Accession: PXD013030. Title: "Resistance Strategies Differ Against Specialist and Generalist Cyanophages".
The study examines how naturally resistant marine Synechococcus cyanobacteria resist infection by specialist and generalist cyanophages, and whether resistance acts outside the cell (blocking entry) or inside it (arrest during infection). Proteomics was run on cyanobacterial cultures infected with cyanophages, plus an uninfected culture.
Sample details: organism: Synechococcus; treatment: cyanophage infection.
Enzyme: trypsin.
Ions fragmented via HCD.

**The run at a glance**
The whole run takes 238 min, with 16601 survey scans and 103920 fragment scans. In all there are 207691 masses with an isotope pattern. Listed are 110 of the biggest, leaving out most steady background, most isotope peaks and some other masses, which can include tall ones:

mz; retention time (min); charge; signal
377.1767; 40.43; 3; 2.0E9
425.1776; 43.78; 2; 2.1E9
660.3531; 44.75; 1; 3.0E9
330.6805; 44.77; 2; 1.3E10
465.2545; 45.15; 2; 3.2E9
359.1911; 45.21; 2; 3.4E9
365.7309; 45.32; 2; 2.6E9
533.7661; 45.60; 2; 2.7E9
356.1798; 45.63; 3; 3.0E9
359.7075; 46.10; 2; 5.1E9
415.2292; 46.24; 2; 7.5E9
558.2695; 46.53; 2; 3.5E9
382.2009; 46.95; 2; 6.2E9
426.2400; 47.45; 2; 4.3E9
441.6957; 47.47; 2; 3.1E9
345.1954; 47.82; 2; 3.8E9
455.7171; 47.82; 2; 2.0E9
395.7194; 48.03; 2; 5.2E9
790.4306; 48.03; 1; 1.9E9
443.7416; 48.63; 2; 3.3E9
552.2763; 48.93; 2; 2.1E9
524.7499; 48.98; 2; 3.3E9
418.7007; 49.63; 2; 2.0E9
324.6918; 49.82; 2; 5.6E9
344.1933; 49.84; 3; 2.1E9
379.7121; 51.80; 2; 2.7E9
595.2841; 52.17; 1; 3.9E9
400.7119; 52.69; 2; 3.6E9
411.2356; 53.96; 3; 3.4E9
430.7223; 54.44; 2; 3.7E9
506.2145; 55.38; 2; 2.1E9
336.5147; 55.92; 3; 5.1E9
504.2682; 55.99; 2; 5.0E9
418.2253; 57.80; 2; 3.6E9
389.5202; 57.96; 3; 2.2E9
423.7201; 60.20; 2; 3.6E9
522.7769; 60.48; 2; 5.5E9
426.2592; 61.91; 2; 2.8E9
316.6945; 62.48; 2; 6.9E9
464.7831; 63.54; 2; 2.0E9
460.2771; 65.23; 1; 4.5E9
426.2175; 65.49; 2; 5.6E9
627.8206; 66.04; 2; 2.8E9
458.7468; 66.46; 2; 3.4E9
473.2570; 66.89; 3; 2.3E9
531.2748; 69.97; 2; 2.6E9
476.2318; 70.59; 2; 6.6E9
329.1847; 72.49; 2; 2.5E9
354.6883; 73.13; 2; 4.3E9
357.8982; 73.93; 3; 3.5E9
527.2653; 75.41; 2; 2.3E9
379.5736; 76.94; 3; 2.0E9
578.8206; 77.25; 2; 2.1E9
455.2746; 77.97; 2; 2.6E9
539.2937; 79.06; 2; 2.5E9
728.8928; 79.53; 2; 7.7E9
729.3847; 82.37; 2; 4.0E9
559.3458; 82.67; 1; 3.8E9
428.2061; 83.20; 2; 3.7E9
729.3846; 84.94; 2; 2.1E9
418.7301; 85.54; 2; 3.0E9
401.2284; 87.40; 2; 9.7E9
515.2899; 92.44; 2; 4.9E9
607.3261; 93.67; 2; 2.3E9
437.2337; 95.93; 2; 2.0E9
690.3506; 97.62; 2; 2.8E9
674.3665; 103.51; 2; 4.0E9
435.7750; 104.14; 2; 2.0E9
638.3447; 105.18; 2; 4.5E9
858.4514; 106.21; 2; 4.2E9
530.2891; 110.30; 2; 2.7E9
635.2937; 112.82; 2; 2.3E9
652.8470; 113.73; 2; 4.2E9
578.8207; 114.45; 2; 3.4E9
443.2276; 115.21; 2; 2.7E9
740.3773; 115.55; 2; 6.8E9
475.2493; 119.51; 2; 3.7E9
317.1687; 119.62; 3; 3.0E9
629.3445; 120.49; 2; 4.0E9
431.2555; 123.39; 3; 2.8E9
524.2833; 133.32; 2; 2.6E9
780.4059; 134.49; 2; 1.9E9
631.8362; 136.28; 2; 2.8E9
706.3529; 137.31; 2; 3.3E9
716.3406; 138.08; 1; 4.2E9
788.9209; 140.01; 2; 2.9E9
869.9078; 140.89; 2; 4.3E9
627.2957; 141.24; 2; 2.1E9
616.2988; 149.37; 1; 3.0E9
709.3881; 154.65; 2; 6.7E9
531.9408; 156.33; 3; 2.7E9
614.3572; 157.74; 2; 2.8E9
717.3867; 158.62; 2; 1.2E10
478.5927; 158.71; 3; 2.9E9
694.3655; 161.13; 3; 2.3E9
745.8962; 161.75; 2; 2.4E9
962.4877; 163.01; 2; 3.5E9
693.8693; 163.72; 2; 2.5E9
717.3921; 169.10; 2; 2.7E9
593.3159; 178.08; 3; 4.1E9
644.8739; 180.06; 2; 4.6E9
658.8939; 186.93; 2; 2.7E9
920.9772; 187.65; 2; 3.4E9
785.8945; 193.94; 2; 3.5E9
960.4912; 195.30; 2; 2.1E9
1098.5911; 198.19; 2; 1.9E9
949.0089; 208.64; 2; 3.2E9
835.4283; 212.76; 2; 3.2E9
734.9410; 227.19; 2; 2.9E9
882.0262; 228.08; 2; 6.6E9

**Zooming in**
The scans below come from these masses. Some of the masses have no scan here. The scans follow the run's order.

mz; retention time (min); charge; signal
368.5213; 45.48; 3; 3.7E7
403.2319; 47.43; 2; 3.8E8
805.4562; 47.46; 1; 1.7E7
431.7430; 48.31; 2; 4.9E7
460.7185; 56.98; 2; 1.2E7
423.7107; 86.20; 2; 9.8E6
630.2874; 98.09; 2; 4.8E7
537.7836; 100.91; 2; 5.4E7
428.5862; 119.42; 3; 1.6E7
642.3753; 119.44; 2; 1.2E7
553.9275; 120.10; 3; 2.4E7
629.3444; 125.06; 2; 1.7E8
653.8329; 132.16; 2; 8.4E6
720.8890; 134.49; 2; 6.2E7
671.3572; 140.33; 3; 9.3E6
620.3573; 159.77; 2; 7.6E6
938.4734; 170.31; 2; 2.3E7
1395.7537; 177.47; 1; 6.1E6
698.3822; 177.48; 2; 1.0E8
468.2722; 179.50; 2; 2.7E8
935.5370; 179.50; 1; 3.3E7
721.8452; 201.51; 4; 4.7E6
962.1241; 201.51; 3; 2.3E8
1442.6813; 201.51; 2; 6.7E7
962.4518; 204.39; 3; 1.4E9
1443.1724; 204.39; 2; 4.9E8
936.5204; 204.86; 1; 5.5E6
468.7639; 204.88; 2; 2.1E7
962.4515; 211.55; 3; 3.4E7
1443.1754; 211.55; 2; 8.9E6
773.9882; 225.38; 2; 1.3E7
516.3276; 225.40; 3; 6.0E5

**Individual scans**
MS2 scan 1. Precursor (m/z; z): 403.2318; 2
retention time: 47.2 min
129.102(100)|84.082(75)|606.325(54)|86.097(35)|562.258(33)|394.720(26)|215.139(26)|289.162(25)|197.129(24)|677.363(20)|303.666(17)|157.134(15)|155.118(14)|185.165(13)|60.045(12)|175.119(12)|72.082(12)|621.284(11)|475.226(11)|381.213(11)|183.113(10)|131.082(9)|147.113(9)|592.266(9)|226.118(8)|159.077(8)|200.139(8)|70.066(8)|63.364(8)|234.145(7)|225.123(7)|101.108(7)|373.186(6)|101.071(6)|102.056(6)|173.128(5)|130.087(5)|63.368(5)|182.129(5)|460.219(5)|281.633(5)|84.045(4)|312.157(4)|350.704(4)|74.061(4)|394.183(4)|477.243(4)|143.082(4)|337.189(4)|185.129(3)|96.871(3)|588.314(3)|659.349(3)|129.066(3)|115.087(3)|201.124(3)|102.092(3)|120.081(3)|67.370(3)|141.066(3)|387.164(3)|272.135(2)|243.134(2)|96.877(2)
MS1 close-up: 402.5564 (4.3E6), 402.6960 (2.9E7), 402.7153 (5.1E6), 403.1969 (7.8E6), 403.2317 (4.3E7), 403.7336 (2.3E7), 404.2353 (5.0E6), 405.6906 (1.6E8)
Shortlist:
#1 KAPQFSK 0.99
What each peak is: {"y1-H2O": 129.102, "imm. K-NH3": 84.082, "y5": 606.325, "precursor-NH3++": 394.720, "y6": 677.363, "y5++": 303.666, "imm. S": 60.045, "y3": 381.213, "b2-NH3": 183.113, "y1": 147.113, "b2": 200.139, "imm. P": 70.066, "y2": 234.145, "a1": 101.108, "internal-PQF": 373.186, "imm. Q": 101.071, "y1-NH3": 130.087, "b2-H2O": 182.129, "internal-PQFS": 460.219, "imm. Q-NH3": 84.045, "y5-H2O": 588.314, "b6": 659.349, "imm. F": 120.081}

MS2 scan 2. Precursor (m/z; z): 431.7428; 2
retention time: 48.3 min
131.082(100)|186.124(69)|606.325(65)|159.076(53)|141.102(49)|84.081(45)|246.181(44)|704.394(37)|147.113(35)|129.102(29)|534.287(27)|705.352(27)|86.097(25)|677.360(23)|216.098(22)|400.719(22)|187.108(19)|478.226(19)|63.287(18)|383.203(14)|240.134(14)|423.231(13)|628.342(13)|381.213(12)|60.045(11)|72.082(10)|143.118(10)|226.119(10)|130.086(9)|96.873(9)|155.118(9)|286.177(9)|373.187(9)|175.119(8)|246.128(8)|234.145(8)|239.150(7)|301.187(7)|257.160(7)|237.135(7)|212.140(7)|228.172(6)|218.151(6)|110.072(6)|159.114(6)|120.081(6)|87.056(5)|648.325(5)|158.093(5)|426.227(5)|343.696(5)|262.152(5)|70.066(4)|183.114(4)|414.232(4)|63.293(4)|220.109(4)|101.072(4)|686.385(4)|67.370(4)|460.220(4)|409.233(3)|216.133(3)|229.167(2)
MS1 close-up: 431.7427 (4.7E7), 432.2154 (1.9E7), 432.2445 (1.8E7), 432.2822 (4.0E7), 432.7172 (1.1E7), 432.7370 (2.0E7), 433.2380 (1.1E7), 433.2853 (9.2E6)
Against scan 1, the neutral mass is about 57.02 Da heavier. Recurring here: scan 1's y1, y2, y3, y5 and y6. Shifted by that mass: that scan's b2 to 257.160.
Shortlist:
#1 K(cam)APQFSK 0.50
#2 (cam)-KAPQFSK 0.40
Same sequence; the site is what is uncertain.
What each peak is, taking the likeliest candidate: {"y5": 606.325, "imm. K-NH3": 84.081, "y1": 147.113, "y1-H2O": 129.102, "y6": 677.360, "b2-NH3": 240.134, "precursor-NH3++": 423.231, "y3": 381.213, "imm. S": 60.045, "y1-NH3": 130.086, "y2": 234.145, "b2-H2O": 239.150, "b2": 257.160, "imm. F": 120.081, "imm. P": 70.066, "imm. Q": 101.072, "y2-H2O": 216.133, "a2": 229.167}

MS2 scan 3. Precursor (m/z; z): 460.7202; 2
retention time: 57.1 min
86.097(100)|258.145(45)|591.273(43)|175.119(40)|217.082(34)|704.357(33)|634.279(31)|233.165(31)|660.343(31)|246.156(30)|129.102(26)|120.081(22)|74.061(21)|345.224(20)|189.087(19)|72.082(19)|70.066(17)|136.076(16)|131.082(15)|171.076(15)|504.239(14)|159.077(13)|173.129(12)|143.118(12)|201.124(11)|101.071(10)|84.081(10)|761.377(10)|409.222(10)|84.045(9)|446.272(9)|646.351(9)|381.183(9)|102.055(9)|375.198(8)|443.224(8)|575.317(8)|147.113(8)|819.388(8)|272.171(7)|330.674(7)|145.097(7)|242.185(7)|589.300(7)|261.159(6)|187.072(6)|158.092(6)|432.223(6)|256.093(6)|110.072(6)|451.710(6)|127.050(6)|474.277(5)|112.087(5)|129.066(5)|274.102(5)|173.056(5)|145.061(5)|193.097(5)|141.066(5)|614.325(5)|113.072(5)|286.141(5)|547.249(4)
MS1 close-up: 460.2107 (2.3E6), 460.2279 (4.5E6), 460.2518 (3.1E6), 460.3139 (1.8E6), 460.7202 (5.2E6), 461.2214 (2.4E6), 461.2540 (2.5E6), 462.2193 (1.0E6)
Shortlist:
#1 TDLSEEAR 0.99
What each peak is: {"imm. L/I": 86.097, "y5": 591.273, "y1": 175.119, "b2": 217.082, "y6": 704.357, "y2": 246.156, "a1": 74.061, "a2": 189.087, "y4": 504.239, "imm. E-H2O": 84.045, "imm. E": 102.055, "y3": 375.198, "y7": 819.388, "y1-NH3": 158.092, "precursor-H2O++": 451.710, "imm. R-NH3": 112.087}
Apparently also in the isolation window: ASDAESLAR [z=2] - b2 159.077, b3 274.102, y4 446.272, y5 575.317, y6 646.351, y7 761.377

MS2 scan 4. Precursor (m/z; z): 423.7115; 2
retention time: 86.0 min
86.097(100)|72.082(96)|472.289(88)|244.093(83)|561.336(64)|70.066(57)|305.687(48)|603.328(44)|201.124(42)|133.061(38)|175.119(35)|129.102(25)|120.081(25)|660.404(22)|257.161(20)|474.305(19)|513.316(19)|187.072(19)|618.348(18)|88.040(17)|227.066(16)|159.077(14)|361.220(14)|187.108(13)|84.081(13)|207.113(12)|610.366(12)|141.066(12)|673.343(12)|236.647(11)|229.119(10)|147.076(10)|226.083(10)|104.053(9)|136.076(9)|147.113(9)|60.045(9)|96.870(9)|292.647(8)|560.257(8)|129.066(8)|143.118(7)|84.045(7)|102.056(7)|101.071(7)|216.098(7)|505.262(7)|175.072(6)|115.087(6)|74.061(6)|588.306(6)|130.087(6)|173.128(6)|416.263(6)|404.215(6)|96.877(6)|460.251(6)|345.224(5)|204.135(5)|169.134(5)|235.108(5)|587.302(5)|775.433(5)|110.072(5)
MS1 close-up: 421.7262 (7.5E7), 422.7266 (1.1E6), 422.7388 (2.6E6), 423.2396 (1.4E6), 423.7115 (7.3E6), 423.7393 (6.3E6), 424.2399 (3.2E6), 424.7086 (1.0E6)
Shortlist:
#1 DQMPSLR 0.75
What each peak is: {"imm. L/I": 86.097, "y4": 472.289, "b2": 244.093, "imm. P": 70.066, "y5": 603.328, "y1": 175.119, "a1": 88.040, "b2-NH3": 227.066, "y4++": 236.647, "b2-H2O": 226.083, "imm. M": 104.053, "imm. S": 60.045, "imm. Q-NH3": 84.045, "imm. Q": 101.071, "a2": 216.098}

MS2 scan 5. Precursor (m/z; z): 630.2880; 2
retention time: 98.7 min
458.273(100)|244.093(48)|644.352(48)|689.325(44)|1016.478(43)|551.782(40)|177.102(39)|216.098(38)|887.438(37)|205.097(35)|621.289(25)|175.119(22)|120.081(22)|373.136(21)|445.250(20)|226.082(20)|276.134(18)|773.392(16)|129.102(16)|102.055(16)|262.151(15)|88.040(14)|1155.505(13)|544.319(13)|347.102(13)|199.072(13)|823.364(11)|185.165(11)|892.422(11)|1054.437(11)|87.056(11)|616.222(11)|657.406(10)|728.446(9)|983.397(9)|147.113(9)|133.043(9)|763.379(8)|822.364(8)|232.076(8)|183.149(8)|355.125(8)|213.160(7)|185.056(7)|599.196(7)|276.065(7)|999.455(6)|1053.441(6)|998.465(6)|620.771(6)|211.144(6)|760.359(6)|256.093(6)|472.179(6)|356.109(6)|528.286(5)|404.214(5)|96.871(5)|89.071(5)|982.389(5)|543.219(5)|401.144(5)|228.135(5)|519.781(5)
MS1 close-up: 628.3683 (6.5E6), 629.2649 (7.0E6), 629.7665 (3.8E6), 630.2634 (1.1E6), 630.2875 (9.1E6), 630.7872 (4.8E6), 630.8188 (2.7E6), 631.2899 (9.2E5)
Shortlist:
#1 NEENEWPVSR 0.99
What each peak is: {"y4": 458.273, "b2": 244.093, "y5": 644.352, "y8": 1016.478, "a2": 216.098, "y7": 887.438, "y1": 175.119, "b3": 373.136, "b2-H2O": 226.082, "y6": 773.392, "imm. E": 102.055, "y2": 262.151, "a1": 87.056, "b5": 616.222, "b3-H2O": 355.125, "b5-NH3": 599.196, "y8-NH3": 999.455, "y8-H2O": 998.465, "b3-NH3": 356.109}

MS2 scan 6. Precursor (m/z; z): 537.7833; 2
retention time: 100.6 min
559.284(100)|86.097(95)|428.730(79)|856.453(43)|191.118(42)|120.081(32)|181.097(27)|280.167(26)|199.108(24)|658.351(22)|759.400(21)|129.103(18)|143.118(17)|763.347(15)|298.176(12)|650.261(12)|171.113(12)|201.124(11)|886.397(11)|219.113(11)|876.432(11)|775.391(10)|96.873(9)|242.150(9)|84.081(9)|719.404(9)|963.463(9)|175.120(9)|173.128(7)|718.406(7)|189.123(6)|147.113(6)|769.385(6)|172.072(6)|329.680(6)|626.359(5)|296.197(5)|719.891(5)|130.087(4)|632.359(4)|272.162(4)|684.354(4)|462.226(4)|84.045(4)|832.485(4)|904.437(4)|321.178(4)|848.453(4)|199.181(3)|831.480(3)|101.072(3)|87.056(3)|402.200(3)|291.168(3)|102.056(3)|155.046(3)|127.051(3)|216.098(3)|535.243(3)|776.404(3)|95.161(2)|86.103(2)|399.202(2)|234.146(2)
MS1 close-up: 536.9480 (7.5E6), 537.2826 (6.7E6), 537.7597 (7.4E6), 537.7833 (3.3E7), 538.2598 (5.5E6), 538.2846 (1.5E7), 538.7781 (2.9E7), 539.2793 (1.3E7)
Shortlist:
#1 AFPTVPASER 0.99
What each peak is: {"y5": 559.284, "y8++": 428.730, "y8": 856.453, "a2": 191.118, "imm. F": 120.081, "internal-PT-H2O": 181.097, "internal-PTV-H2O": 280.167, "internal-PT": 199.108, "y6": 658.351, "y7": 759.400, "internal-PTV": 298.176, "internal-PT-CO": 171.113, "b2": 219.113, "y1": 175.120, "y6++": 329.680, "y4": 462.226, "imm. E-H2O": 84.045, "imm. E": 102.056, "b4-H2O": 399.202}
Apparently also in the isolation window: LSIIDEDGSK [z=2] - y1 147.113, b2 201.124, y2 234.146, y3 291.168, y6 650.261, y7 763.347, y8 876.432, y9 963.463

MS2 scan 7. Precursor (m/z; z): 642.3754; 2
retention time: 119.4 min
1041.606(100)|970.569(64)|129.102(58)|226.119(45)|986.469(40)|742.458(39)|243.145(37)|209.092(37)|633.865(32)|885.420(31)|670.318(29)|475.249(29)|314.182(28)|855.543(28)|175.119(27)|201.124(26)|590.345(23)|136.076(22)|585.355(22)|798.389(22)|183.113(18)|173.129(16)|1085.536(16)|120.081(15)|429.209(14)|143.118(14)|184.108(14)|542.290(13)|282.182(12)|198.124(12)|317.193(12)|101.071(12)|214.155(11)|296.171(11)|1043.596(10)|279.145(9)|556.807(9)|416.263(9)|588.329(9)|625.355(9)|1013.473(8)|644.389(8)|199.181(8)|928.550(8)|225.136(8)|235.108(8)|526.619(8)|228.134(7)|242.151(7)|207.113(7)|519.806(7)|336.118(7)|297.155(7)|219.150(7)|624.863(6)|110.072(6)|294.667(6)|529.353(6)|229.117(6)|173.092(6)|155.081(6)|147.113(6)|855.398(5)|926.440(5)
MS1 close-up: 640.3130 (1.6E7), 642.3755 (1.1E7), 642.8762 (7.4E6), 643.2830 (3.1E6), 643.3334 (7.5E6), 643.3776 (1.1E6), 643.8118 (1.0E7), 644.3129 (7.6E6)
Shortlist:
#1 NKADLVNLVAAR 0.99
What each peak is: {"y10": 1041.606, "y9": 970.569, "b2-NH3": 226.119, "y7": 742.458, "b2": 243.145, "precursor-NH3++": 633.865, "b3": 314.182, "y8": 855.543, "y1": 175.119, "internal-DL-CO": 201.124, "y11++": 585.355, "b4": 429.209, "b5": 542.290, "y3": 317.193, "b3-H2O": 296.171, "y4": 416.263, "b2-H2O": 225.136, "internal-NL": 228.134, "internal-VAA": 242.151, "b10++": 519.806, "b3-NH3": 297.155, "internal-DL": 229.117}

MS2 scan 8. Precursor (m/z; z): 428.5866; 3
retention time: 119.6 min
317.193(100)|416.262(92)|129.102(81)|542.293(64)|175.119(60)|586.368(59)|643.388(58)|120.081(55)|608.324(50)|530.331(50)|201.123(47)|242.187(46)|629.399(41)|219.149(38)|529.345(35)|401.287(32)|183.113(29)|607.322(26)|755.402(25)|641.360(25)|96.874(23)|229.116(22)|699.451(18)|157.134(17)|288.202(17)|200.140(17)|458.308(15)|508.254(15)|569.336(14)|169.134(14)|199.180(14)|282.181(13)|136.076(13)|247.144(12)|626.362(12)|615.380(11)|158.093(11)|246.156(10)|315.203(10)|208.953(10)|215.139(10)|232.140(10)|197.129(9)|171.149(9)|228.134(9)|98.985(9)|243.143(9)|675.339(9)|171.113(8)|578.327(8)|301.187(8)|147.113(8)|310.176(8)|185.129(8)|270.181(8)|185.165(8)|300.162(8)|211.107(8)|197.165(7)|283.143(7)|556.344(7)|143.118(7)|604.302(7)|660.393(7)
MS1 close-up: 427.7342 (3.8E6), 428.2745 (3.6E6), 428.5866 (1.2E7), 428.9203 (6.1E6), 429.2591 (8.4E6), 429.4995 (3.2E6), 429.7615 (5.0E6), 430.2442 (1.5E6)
The same neutral mass as scan 7, in a different charge state and at about the same time. Shared peaks include that scan's b2, b5, y1, y3 and y4.
Shortlist:
#1 NKADLVNLVAAR 0.98
What each peak is: {"y3": 317.193, "y4": 416.262, "b5": 542.293, "y1": 175.119, "y6": 643.388, "y5": 529.345, "b7": 755.402, "b6": 641.360, "y6-NH3": 626.362, "y1-NH3": 158.093, "y2": 246.156, "b2": 243.143}

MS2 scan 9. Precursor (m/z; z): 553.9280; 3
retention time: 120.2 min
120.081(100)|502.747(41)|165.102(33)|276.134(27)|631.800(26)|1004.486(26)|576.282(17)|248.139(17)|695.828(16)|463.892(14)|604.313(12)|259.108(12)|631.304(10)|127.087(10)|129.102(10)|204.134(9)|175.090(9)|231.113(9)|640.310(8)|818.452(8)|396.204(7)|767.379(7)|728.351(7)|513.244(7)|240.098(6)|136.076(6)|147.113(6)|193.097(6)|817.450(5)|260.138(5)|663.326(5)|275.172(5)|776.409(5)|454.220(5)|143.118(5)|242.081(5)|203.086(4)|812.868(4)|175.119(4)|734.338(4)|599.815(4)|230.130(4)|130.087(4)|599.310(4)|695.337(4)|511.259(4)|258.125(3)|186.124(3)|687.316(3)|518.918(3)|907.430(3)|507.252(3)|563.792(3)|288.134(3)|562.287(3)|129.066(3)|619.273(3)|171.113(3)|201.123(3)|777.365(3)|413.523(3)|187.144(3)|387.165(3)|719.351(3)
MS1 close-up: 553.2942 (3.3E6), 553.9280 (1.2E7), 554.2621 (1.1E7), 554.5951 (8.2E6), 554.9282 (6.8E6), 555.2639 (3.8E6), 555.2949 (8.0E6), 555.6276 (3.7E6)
Shortlist:
#1 AMEEAGVGHLASLC(cam)GR picked at isotope +2 0.60
What each peak is: {"a2": 175.090, "y14++": 728.351, "y6": 663.326, "y7": 776.409, "b2": 203.086, "y1": 175.119, "y12++ iso1": 599.815, "y12++": 599.310, "y11++": 563.792, "y5-NH3++": 288.134, "y14-H2O++": 719.351}

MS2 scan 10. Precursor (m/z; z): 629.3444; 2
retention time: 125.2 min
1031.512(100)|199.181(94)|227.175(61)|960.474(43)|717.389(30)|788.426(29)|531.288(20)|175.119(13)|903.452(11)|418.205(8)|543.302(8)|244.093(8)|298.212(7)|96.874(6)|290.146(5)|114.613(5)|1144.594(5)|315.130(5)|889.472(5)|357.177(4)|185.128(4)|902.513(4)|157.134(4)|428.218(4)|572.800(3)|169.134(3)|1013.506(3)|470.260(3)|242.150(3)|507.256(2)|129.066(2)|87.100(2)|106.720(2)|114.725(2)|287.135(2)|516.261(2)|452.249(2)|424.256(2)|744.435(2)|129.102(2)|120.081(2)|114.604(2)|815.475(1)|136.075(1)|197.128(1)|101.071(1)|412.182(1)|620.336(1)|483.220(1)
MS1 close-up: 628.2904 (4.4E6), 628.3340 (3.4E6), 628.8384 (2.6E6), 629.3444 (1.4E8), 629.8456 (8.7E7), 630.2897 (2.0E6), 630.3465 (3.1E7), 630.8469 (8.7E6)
Shortlist:
#1 LLAGDASVLQDR 0.99
What each peak is: {"y10": 1031.512, "a2": 199.181, "b2": 227.175, "y9": 960.474, "y6": 717.389, "y7": 788.426, "y4": 531.288, "y1": 175.119, "y8": 903.452, "y3": 418.205, "internal-QD": 244.093, "b3": 298.212, "y2": 290.146, "y11": 1144.594, "internal-AGDA": 315.130, "internal-LQD": 357.177, "internal-LA": 185.128, "internal-LA-CO": 157.134, "y11++": 572.800, "y10-H2O": 1013.506, "b5": 470.260, "internal-LQ": 242.150, "y10-H2O++": 507.256, "internal-AG": 129.066, "y10++": 516.261, "b5-H2O": 452.249, "imm. Q": 101.071, "precursor-H2O++": 620.336}

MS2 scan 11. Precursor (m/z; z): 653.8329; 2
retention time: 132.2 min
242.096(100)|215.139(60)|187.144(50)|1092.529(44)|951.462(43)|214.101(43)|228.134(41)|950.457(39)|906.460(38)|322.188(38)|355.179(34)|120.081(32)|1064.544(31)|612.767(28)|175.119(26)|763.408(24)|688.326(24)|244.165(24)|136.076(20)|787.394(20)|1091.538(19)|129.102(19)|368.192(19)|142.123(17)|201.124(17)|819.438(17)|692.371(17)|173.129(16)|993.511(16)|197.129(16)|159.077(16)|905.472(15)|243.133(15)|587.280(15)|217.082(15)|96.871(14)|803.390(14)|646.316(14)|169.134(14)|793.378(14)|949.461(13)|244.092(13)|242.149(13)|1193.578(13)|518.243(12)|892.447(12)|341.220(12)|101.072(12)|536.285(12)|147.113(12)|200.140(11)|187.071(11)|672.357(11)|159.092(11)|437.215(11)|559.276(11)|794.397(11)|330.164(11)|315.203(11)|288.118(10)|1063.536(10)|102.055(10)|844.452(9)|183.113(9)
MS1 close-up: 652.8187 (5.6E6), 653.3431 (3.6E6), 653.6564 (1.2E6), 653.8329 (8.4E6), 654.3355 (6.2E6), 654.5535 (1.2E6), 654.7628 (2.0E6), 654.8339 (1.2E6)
Shortlist:
#1 ELATEAGVVN(deam)FR 0.98
What each peak is: {"a2": 215.139, "internal-AGV": 228.134, "y2": 322.188, "imm. F": 120.081, "y10": 1064.544, "y1": 175.119, "y7": 763.408, "y6": 692.371, "y9": 993.511, "b2": 243.133, "y8": 892.447, "y4": 536.285, "y3": 437.215, "a1": 102.055}

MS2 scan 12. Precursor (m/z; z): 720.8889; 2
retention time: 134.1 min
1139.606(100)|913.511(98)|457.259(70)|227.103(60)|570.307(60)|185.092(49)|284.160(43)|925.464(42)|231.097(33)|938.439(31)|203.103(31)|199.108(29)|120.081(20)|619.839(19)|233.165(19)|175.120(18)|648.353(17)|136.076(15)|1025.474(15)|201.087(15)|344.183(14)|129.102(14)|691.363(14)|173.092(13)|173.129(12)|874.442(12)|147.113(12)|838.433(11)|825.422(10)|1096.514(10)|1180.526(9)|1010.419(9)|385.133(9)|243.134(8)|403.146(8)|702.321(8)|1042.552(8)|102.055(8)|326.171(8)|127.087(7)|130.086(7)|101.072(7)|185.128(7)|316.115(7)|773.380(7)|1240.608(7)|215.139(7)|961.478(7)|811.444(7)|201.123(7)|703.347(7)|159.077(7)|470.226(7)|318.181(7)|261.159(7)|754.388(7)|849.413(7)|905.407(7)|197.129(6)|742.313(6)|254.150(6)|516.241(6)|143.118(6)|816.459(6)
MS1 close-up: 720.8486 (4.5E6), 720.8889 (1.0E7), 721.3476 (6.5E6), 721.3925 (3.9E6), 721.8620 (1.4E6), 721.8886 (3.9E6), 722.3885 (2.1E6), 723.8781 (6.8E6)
Shortlist:
#1 TTVPEPSAELLQR 0.99
What each peak is: {"y10": 1139.606, "y8": 913.511, "y8++": 457.259, "internal-PE": 227.103, "y10++": 570.307, "b2-H2O": 185.092, "b3-H2O": 284.160, "b2": 203.103, "internal-PE-CO": 199.108, "y11++": 619.839, "y1": 175.120, "internal-TV-CO": 173.129, "internal-EL": 243.134, "y9": 1042.552, "imm. E": 102.055, "internal-VPE": 326.171, "imm. Q": 101.072, "internal-EL-CO": 215.139, "internal-TV": 201.123, "internal-SA": 159.077, "internal-VP": 197.129, "y7": 816.459}
Apparently also in the isolation window: AEDSISFGADSTLK [z=2] - y1 147.113, b2 201.087, b3 316.115, b4 403.146, y7 691.363, y8 838.433, y9 925.464, y12 1240.608

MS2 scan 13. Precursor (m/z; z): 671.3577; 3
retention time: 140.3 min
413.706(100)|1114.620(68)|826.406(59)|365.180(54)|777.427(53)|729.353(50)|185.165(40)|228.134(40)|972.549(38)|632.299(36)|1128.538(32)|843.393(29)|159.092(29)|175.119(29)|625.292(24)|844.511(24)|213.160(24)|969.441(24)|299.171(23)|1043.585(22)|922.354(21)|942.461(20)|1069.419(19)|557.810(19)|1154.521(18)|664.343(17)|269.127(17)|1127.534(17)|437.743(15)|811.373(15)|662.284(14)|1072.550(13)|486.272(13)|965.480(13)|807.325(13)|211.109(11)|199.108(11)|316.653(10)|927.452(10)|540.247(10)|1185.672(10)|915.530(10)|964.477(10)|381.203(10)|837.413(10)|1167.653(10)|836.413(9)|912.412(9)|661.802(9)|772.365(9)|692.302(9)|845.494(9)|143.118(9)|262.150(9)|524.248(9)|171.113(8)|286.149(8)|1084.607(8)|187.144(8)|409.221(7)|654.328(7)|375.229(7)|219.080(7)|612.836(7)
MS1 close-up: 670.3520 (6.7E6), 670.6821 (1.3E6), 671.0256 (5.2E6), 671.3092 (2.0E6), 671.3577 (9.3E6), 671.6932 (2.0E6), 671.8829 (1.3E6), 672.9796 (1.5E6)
Shortlist:
#1 IDGLHQLPPLTPPPSGESR picked at isotope +1 0.99
What each peak is: {"y8++": 413.706, "y8": 826.406, "y7++": 365.180, "b7": 777.427, "y7": 729.353, "y6": 632.299, "y1": 175.119, "b6": 664.343, "b8++": 437.743, "b9++": 486.272, "b2-H2O": 211.109, "y6++": 316.653, "y9": 927.452, "b11": 1185.672, "b11-H2O": 1167.653, "y2": 262.150, "b10": 1084.607}

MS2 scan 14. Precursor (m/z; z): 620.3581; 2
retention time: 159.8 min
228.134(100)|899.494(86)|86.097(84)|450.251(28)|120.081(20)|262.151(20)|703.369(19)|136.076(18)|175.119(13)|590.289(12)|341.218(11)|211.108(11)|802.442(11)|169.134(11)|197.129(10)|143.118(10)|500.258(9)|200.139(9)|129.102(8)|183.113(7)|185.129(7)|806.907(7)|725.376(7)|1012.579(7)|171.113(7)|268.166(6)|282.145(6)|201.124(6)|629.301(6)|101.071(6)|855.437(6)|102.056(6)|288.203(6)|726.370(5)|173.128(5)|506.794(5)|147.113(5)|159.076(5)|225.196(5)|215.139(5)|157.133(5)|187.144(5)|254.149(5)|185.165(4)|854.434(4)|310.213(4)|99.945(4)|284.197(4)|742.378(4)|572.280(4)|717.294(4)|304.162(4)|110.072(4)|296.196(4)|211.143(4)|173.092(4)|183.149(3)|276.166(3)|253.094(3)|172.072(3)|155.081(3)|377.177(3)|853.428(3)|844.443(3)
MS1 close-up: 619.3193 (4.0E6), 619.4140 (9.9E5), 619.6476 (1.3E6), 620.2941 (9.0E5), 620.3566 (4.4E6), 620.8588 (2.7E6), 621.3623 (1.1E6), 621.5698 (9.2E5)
Shortlist:
#1 LNLPVINVDSR 0.99
What each peak is: {"b2": 228.134, "y8": 899.494, "imm. L/I": 86.097, "y8++": 450.251, "y2": 262.151, "y6": 703.369, "y1": 175.119, "y5": 590.289, "b3": 341.218, "b2-NH3": 211.108, "y7": 802.442, "internal-PV-CO": 169.134, "internal-PV": 197.129, "a2": 200.139, "y9": 1012.579, "y9++": 506.794, "internal-LPV": 310.213, "y5-H2O": 572.280, "internal-LP": 211.143, "internal-LP-CO": 183.149, "y3": 377.177}

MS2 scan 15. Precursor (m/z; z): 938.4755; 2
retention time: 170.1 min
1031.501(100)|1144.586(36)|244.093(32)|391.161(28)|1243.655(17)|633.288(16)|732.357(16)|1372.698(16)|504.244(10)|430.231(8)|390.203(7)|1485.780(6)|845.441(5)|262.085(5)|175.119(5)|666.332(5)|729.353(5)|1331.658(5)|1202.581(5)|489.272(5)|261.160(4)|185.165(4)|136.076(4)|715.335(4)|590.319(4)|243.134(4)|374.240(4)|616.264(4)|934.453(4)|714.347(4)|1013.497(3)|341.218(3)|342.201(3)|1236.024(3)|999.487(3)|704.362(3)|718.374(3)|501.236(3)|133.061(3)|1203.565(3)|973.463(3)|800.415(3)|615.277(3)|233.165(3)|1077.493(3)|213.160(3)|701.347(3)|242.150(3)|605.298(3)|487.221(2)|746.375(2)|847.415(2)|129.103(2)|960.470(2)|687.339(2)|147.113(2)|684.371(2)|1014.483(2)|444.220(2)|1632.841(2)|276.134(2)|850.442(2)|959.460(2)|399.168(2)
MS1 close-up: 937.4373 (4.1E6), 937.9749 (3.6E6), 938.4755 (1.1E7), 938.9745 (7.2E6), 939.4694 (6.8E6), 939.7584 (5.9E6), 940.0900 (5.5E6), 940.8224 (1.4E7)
Shortlist:
#1 DQFLEVLPSEQSEGGLK 0.99
What each peak is: {"y10": 1031.501, "y11": 1144.586, "b2": 244.093, "b3": 391.161, "y12": 1243.655, "b5": 633.288, "b6": 732.357, "y13": 1372.698, "b4": 504.244, "internal-FLE": 390.203, "y14": 1485.780, "b7": 845.441, "internal-FLEV": 489.272, "internal-FL": 261.160, "internal-VL-CO": 185.165, "b6-NH3": 715.335, "y6": 590.319, "internal-LE": 243.134, "y4": 374.240, "b5-NH3": 616.264, "y9": 934.453, "b6-H2O": 714.347, "y10-H2O": 1013.497, "internal-LEV": 342.201, "a6": 704.362, "y7": 718.374, "b5-H2O": 615.277, "internal-FL-CO": 233.165, "internal-VL": 213.160, "y7-NH3": 701.347, "a5": 605.298, "b4-NH3": 487.221, "y8": 847.415, "y1-H2O": 129.103, "y1": 147.113, "y10-NH3": 1014.483, "y15": 1632.841, "internal-QF": 276.134}

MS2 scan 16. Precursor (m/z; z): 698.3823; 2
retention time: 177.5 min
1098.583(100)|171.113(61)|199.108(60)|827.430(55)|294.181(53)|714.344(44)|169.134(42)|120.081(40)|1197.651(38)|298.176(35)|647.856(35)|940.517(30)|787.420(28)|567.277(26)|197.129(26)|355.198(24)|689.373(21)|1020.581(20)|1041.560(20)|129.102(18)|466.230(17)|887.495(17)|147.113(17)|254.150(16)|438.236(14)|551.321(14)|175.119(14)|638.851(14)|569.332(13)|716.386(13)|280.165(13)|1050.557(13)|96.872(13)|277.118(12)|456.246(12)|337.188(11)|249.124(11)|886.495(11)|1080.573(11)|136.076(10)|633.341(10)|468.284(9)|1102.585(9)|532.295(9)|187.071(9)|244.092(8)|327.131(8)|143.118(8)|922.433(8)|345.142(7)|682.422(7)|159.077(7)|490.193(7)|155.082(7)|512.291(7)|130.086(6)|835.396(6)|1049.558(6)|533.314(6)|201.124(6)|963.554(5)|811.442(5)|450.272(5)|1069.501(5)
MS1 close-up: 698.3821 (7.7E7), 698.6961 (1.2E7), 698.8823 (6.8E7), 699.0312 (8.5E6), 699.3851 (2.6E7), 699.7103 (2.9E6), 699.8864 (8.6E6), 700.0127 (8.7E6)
Shortlist:
#1 TPVGTIIFTGDFK 0.99
What each peak is: {"y10": 1098.583, "a2": 171.113, "b2": 199.108, "y7": 827.430, "y2": 294.181, "y6": 714.344, "internal-PV-CO": 169.134, "imm. F": 120.081, "y11": 1197.651, "b3": 298.176, "y12++": 647.856, "y8": 940.517, "y5": 567.277, "internal-PV": 197.129, "b4": 355.198, "precursor-H2O++": 689.373, "y9": 1041.560, "y1-H2O": 129.102, "y4": 466.230, "y1": 147.113, "internal-PVG": 254.150, "b5-H2O": 438.236, "b6-H2O": 551.321, "y12-H2O++": 638.851, "b6": 569.332, "b3-H2O": 280.165, "b5": 456.246, "b4-H2O": 337.188, "internal-FT": 249.124, "y10-H2O": 1080.573, "internal-PVGTI": 468.284, "b11": 1102.585, "internal-GT": 159.077, "y1-NH3": 130.086}

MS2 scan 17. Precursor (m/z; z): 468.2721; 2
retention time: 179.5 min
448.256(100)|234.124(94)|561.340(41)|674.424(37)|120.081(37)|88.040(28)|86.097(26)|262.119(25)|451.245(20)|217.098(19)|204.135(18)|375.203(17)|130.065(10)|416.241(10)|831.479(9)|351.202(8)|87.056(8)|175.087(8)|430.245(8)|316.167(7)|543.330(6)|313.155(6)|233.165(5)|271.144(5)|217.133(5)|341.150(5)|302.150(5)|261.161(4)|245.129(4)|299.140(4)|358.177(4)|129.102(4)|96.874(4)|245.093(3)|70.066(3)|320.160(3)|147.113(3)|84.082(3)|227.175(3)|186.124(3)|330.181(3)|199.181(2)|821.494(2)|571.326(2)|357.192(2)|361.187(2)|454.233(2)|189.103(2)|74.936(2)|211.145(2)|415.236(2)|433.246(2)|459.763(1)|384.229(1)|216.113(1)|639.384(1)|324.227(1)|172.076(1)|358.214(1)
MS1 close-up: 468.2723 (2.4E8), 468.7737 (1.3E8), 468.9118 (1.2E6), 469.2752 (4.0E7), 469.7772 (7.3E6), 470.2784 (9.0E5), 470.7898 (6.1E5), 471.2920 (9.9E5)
Shortlist:
#1 NFLLPFGK 0.99
What each peak is: {"y4": 448.256, "a2": 234.124, "y5": 561.340, "y6": 674.424, "imm. F": 120.081, "imm. L/I": 86.097, "b2": 262.119, "y2": 204.135, "b3": 375.203, "y3": 351.202, "a1": 87.056, "y4-H2O": 430.245, "internal-FL-CO": 233.165, "internal-PF-CO": 217.133, "internal-PFG": 302.150, "internal-FL": 261.161, "internal-PF": 245.129, "b3-NH3": 358.177, "y1-H2O": 129.102, "b2-NH3": 245.093, "imm. P": 70.066, "y1": 147.113, "imm. K-NH3": 84.082, "internal-LL": 227.175, "y2-H2O": 186.124, "internal-LL-CO": 199.181, "y7": 821.494, "b3-H2O": 357.192, "internal-LP": 211.145, "internal-LPFG": 415.236, "precursor-NH3++": 459.763, "internal-LLP": 324.227, "internal-LPF": 358.214}

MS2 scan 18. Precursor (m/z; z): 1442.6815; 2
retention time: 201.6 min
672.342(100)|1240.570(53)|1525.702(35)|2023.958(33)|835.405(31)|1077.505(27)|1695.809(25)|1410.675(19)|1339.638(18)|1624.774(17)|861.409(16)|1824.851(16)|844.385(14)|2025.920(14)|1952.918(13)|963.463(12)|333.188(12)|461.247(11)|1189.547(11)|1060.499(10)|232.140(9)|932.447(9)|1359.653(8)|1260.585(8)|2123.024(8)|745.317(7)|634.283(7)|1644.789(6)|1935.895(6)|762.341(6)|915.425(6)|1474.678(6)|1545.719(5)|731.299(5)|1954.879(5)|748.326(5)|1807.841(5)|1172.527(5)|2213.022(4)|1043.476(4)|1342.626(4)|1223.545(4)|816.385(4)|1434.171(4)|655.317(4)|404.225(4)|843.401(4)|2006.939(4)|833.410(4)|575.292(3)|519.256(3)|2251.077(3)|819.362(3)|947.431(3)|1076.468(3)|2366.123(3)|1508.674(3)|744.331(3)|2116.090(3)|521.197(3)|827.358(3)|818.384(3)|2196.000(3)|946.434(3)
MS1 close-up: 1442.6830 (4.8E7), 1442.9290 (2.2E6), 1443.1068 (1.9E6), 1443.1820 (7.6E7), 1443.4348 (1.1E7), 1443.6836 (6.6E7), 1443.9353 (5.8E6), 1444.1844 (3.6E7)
Shortlist:
#1 LAGNYDQVAQEAVDAVYNQYPNGATGR 0.99
What each peak is: {"y7": 672.342, "y11": 1240.570, "y14": 1525.702, "y19": 2023.958, "y8": 835.405, "y10": 1077.505, "y16": 1695.809, "y13": 1410.675, "y12": 1339.638, "y15": 1624.774, "b8": 861.409, "y17": 1824.851, "b8-NH3": 844.385, "y18": 1952.918, "y9": 963.463, "y3": 333.188, "y5": 461.247, "b11": 1189.547, "b10": 1060.499, "y2": 232.140, "b9": 932.447, "b13": 1359.653, "b12": 1260.585, "y20": 2123.024, "b7-NH3": 745.317, "b6": 634.283, "b16": 1644.789, "y18-NH3": 1935.895, "b7": 762.341, "b9-NH3": 915.425, "b14": 1474.678, "b15": 1545.719, "b17": 1807.841, "b11-NH3": 1172.527, "b20": 2213.022, "b10-NH3": 1043.476, "b13-NH3": 1342.626, "y11-NH3": 1223.545, "precursor-NH3++": 1434.171, "y7-NH3": 655.317, "y4": 404.225, "b8-H2O": 843.401, "a8": 833.410, "y6": 575.292, "b5": 519.256, "y21": 2251.077, "y9-NH3 iso1": 947.431, "y14-NH3": 1508.674, "b7-H2O": 744.331, "internal-NYDQ": 521.197, "y8-NH3": 818.384, "b20-NH3": 2196.000, "y9-NH3": 946.434}

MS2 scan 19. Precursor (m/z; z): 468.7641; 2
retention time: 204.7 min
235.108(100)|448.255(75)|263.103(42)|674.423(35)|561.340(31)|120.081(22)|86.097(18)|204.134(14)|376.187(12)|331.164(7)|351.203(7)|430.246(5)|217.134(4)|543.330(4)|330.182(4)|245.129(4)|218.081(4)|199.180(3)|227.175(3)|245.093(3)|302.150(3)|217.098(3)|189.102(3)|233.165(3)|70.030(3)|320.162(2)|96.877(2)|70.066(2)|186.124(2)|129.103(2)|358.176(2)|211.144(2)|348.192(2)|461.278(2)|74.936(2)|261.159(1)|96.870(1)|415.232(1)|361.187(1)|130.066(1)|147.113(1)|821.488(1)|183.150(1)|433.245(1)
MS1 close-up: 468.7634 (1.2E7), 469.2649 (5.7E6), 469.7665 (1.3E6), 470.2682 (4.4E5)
Against scan 17, this peptide measures about 0.98 Da heavier. The peaks in common include scan 17's y1, y2, y3, y4, y5, y6 and y7. Shifted by that mass: scan 17's b2 to 263.103, b3 to 376.187.
Shortlist:
#1 N(deam)FLLPFGK 0.99
What each peak is: {"a2": 235.108, "y4": 448.255, "b2": 263.103, "y6": 674.423, "y5": 561.340, "imm. F": 120.081, "imm. L/I": 86.097, "y2": 204.134, "b3": 376.187, "y3": 351.203, "y4-H2O": 430.246, "internal-PF-CO": 217.134, "internal-PF": 245.129, "internal-LL-CO": 199.180, "internal-LL": 227.175, "b2-H2O": 245.093, "internal-PFG": 302.150, "internal-FL-CO": 233.165, "imm. P": 70.066, "y2-H2O": 186.124, "y1-H2O": 129.103, "b3-H2O": 358.176, "internal-LP": 211.144, "a3": 348.192, "internal-FL": 261.159, "internal-LPFG": 415.232, "y1": 147.113, "y7": 821.488, "internal-LP-CO": 183.150}

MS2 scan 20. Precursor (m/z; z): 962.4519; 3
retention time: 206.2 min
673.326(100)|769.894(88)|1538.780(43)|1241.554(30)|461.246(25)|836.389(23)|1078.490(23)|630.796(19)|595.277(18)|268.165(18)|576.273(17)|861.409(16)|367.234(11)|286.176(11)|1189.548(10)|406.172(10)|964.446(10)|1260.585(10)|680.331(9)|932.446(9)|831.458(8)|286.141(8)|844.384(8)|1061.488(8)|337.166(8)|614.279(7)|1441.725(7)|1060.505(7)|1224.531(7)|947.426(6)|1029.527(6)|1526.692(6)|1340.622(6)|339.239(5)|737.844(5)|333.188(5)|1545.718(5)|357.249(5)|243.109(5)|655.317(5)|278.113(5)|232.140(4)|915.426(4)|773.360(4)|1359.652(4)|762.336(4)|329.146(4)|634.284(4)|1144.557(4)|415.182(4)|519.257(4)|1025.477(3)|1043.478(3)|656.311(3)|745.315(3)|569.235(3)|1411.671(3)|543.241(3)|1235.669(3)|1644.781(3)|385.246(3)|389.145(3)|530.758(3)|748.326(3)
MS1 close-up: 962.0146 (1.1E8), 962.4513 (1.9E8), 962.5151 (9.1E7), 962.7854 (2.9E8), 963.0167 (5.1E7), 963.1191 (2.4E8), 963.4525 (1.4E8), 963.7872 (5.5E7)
Compared with scan 18, this peptide measures about 0.99 Da heavier. Shared peaks include that scan's b11, b12, b13, b15, b16, y2, y3 and y5. Moved by the same mass: that scan's y6 to 576.273, y7 to 673.326, y8 to 836.389, y9 to 964.446, y10 to 1078.490.
Shortlist:
#1 LAGNYDQVAQEAVDAVYNQYPN(deam)GATGR 0.99
What each peak is: {"y7": 673.326, "y11": 1241.554, "y5": 461.246, "y8": 836.389, "y10": 1078.490, "y6": 576.273, "b8": 861.409, "b11": 1189.548, "internal-YNQ": 406.172, "y9": 964.446, "b12": 1260.585, "b9": 932.446, "internal-AVD": 286.141, "b8-NH3": 844.384, "y7++": 337.166, "b10": 1060.505, "y11-NH3": 1224.531, "y9-NH3": 947.426, "y14": 1526.692, "y12": 1340.622, "y3": 333.188, "b15": 1545.718, "internal-NQ": 243.109, "y7-H2O": 655.317, "internal-NY": 278.113, "y2": 232.140, "b9-NH3": 915.426, "b13": 1359.652, "b7": 762.336, "internal-AQE": 329.146, "b6": 634.284, "internal-EAVD": 415.182, "b5": 519.257, "b10-NH3": 1043.478, "b7-NH3": 745.315, "internal-YNQY": 569.235, "y13": 1411.671, "b16": 1644.781}

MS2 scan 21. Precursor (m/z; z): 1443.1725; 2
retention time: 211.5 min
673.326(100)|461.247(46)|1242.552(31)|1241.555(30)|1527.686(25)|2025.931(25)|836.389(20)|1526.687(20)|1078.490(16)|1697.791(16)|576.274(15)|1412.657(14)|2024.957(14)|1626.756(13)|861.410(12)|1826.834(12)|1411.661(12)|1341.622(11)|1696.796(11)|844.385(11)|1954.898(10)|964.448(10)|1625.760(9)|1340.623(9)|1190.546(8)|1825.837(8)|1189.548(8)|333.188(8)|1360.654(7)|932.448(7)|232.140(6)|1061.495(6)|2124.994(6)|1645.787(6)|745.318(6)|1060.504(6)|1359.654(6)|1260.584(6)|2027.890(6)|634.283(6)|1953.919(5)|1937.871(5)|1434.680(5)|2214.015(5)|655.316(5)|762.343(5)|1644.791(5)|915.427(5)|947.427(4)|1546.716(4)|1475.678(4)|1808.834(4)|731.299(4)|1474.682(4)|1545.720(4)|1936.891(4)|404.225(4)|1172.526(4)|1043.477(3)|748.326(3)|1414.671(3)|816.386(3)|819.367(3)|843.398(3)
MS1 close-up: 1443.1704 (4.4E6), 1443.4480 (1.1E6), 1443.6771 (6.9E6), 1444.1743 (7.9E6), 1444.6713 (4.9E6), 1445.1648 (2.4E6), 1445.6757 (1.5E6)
The same neutral mass as scan 20, at another charge, but 5 min later. Shared peaks include that scan's y7, y8, y9, y10, y11, y12, y13 and y14.
Shortlist:
#1 LAGNYDQVAQEAVDAVYNQYPN(deam)GATGR 0.99
What each peak is: {"y7": 673.326, "y5": 461.247, "y11 iso1": 1242.552, "y11": 1241.555, "y14 iso1": 1527.686, "y8": 836.389, "y14": 1526.687, "y10": 1078.490, "y16 iso1": 1697.791, "y6": 576.274, "y13 iso1": 1412.657, "y15 iso1": 1626.756, "b8": 861.410, "y17 iso1": 1826.834, "y13": 1411.661, "y12 iso1": 1341.622, "y16": 1696.796, "b8-NH3": 844.385, "y9": 964.448, "y15": 1625.760, "y12": 1340.623, "b11 iso1": 1190.546, "y17": 1825.837, "b11": 1189.548, "y3": 333.188, "b13 iso1": 1360.654, "b9": 932.448, "y2": 232.140, "b16 iso1": 1645.787, "b7-NH3": 745.318, "b10": 1060.504, "b13": 1359.654, "b12": 1260.584, "b6": 634.283, "y7-H2O": 655.316, "b7": 762.343, "b16": 1644.791, "b9-NH3": 915.427, "y9-NH3": 947.427, "b15 iso1": 1546.716, "b14 iso1": 1475.678, "b14": 1474.682, "b15": 1545.720, "y4": 404.225, "b11-NH3": 1172.526, "b10-NH3": 1043.477, "y8-NH3": 819.367, "b8-H2O": 843.398}

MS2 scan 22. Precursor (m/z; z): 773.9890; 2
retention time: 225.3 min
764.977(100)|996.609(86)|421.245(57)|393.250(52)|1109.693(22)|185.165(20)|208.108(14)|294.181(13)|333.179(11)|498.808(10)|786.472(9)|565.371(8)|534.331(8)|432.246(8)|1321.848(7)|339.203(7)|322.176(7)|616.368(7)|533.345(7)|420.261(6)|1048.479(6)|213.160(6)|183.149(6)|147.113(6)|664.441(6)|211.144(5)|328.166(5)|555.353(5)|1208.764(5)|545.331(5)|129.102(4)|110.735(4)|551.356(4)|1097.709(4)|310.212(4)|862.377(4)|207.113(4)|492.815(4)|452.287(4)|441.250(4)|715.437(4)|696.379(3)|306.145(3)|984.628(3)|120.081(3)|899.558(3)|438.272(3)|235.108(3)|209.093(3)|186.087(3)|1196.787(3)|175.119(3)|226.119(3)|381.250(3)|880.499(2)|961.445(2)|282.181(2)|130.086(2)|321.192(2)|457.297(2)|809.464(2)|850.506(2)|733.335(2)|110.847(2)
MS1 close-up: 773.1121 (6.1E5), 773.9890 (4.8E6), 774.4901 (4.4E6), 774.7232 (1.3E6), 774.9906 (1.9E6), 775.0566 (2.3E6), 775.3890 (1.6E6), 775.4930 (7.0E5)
Shortlist:
#1 QPLVLPIAVALVGEK 0.90
What each peak is: {"precursor-H2O++": 764.977, "y10": 996.609, "b4-NH3": 421.245, "y11": 1109.693, "internal-LV-CO": 185.165, "b2-H2O": 208.108, "y3": 333.179, "y10++": 498.808, "y8": 786.472, "internal-PIAVAL": 565.371, "b5-NH3": 534.331, "y4": 432.246, "y13": 1321.848, "b3": 339.203, "b3-NH3": 322.176, "y6": 616.368, "b5-H2O": 533.345, "b4-H2O": 420.261, "internal-LV": 213.160, "internal-PL-CO": 183.149, "y1": 147.113, "internal-PL": 211.144, "y11++": 555.353, "y12": 1208.764, "y5": 545.331, "y1-H2O": 129.102, "b5": 551.356, "b11-H2O": 1097.709, "internal-PLV": 310.212, "internal-PIAVA": 452.287, "y7": 715.437, "b10-H2O": 984.628, "y9": 899.558, "b4": 438.272, "b2-NH3": 209.093, "b12-H2O": 1196.787, "b2": 226.119, "internal-PIAV": 381.250, "internal-PIA": 282.181, "y1-NH3": 130.086, "b3-H2O": 321.192}
Apparently also in the isolation window: SFALTALAEAEGISVEDDAVDAK [z=3] - b2 235.108, b3 306.145, y7 733.335, y8 862.377, y9 961.445, y10 1048.479

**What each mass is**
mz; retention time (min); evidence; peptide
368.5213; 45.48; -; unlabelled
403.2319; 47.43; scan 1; KAPQFSK
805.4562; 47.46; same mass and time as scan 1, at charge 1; KAPQFSK
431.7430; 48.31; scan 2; K(cam)APQFSK (site uncertain)
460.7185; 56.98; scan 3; TDLSEEAR
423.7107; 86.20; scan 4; DQMPSLR (uncertain)
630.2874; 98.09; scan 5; NEENEWPVSR
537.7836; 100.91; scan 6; AFPTVPASER
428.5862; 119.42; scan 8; NKADLVNLVAAR
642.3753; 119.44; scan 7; NKADLVNLVAAR
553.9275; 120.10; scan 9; AMEEAGVGHLASLC(cam)GR picked at isotope +2 (uncertain)
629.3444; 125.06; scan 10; LLAGDASVLQDR
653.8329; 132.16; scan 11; ELATEAGVVN(deam)FR
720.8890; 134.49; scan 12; TTVPEPSAELLQR
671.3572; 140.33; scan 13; IDGLHQLPPLTPPPSGESR picked at isotope +1
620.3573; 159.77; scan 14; LNLPVINVDSR
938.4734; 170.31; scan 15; DQFLEVLPSEQSEGGLK
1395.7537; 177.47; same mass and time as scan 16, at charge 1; TPVGTIIFTGDFK
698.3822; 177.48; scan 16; TPVGTIIFTGDFK
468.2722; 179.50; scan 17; NFLLPFGK
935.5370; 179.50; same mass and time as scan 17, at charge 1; NFLLPFGK
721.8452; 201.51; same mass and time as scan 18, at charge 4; LAGNYDQVAQEAVDAVYNQYPNGATGR
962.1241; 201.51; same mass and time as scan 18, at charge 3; LAGNYDQVAQEAVDAVYNQYPNGATGR
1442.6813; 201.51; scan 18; LAGNYDQVAQEAVDAVYNQYPNGATGR
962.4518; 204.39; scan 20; LAGNYDQVAQEAVDAVYNQYPN(deam)GATGR
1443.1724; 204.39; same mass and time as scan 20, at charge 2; LAGNYDQVAQEAVDAVYNQYPN(deam)GATGR
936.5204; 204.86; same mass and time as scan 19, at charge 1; N(deam)FLLPFGK
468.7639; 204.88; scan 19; N(deam)FLLPFGK
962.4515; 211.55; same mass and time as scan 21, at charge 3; LAGNYDQVAQEAVDAVYNQYPN(deam)GATGR
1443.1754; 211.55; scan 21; LAGNYDQVAQEAVDAVYNQYPN(deam)GATGR
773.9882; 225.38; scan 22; QPLVLPIAVALVGEK
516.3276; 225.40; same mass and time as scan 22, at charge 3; QPLVLPIAVALVGEK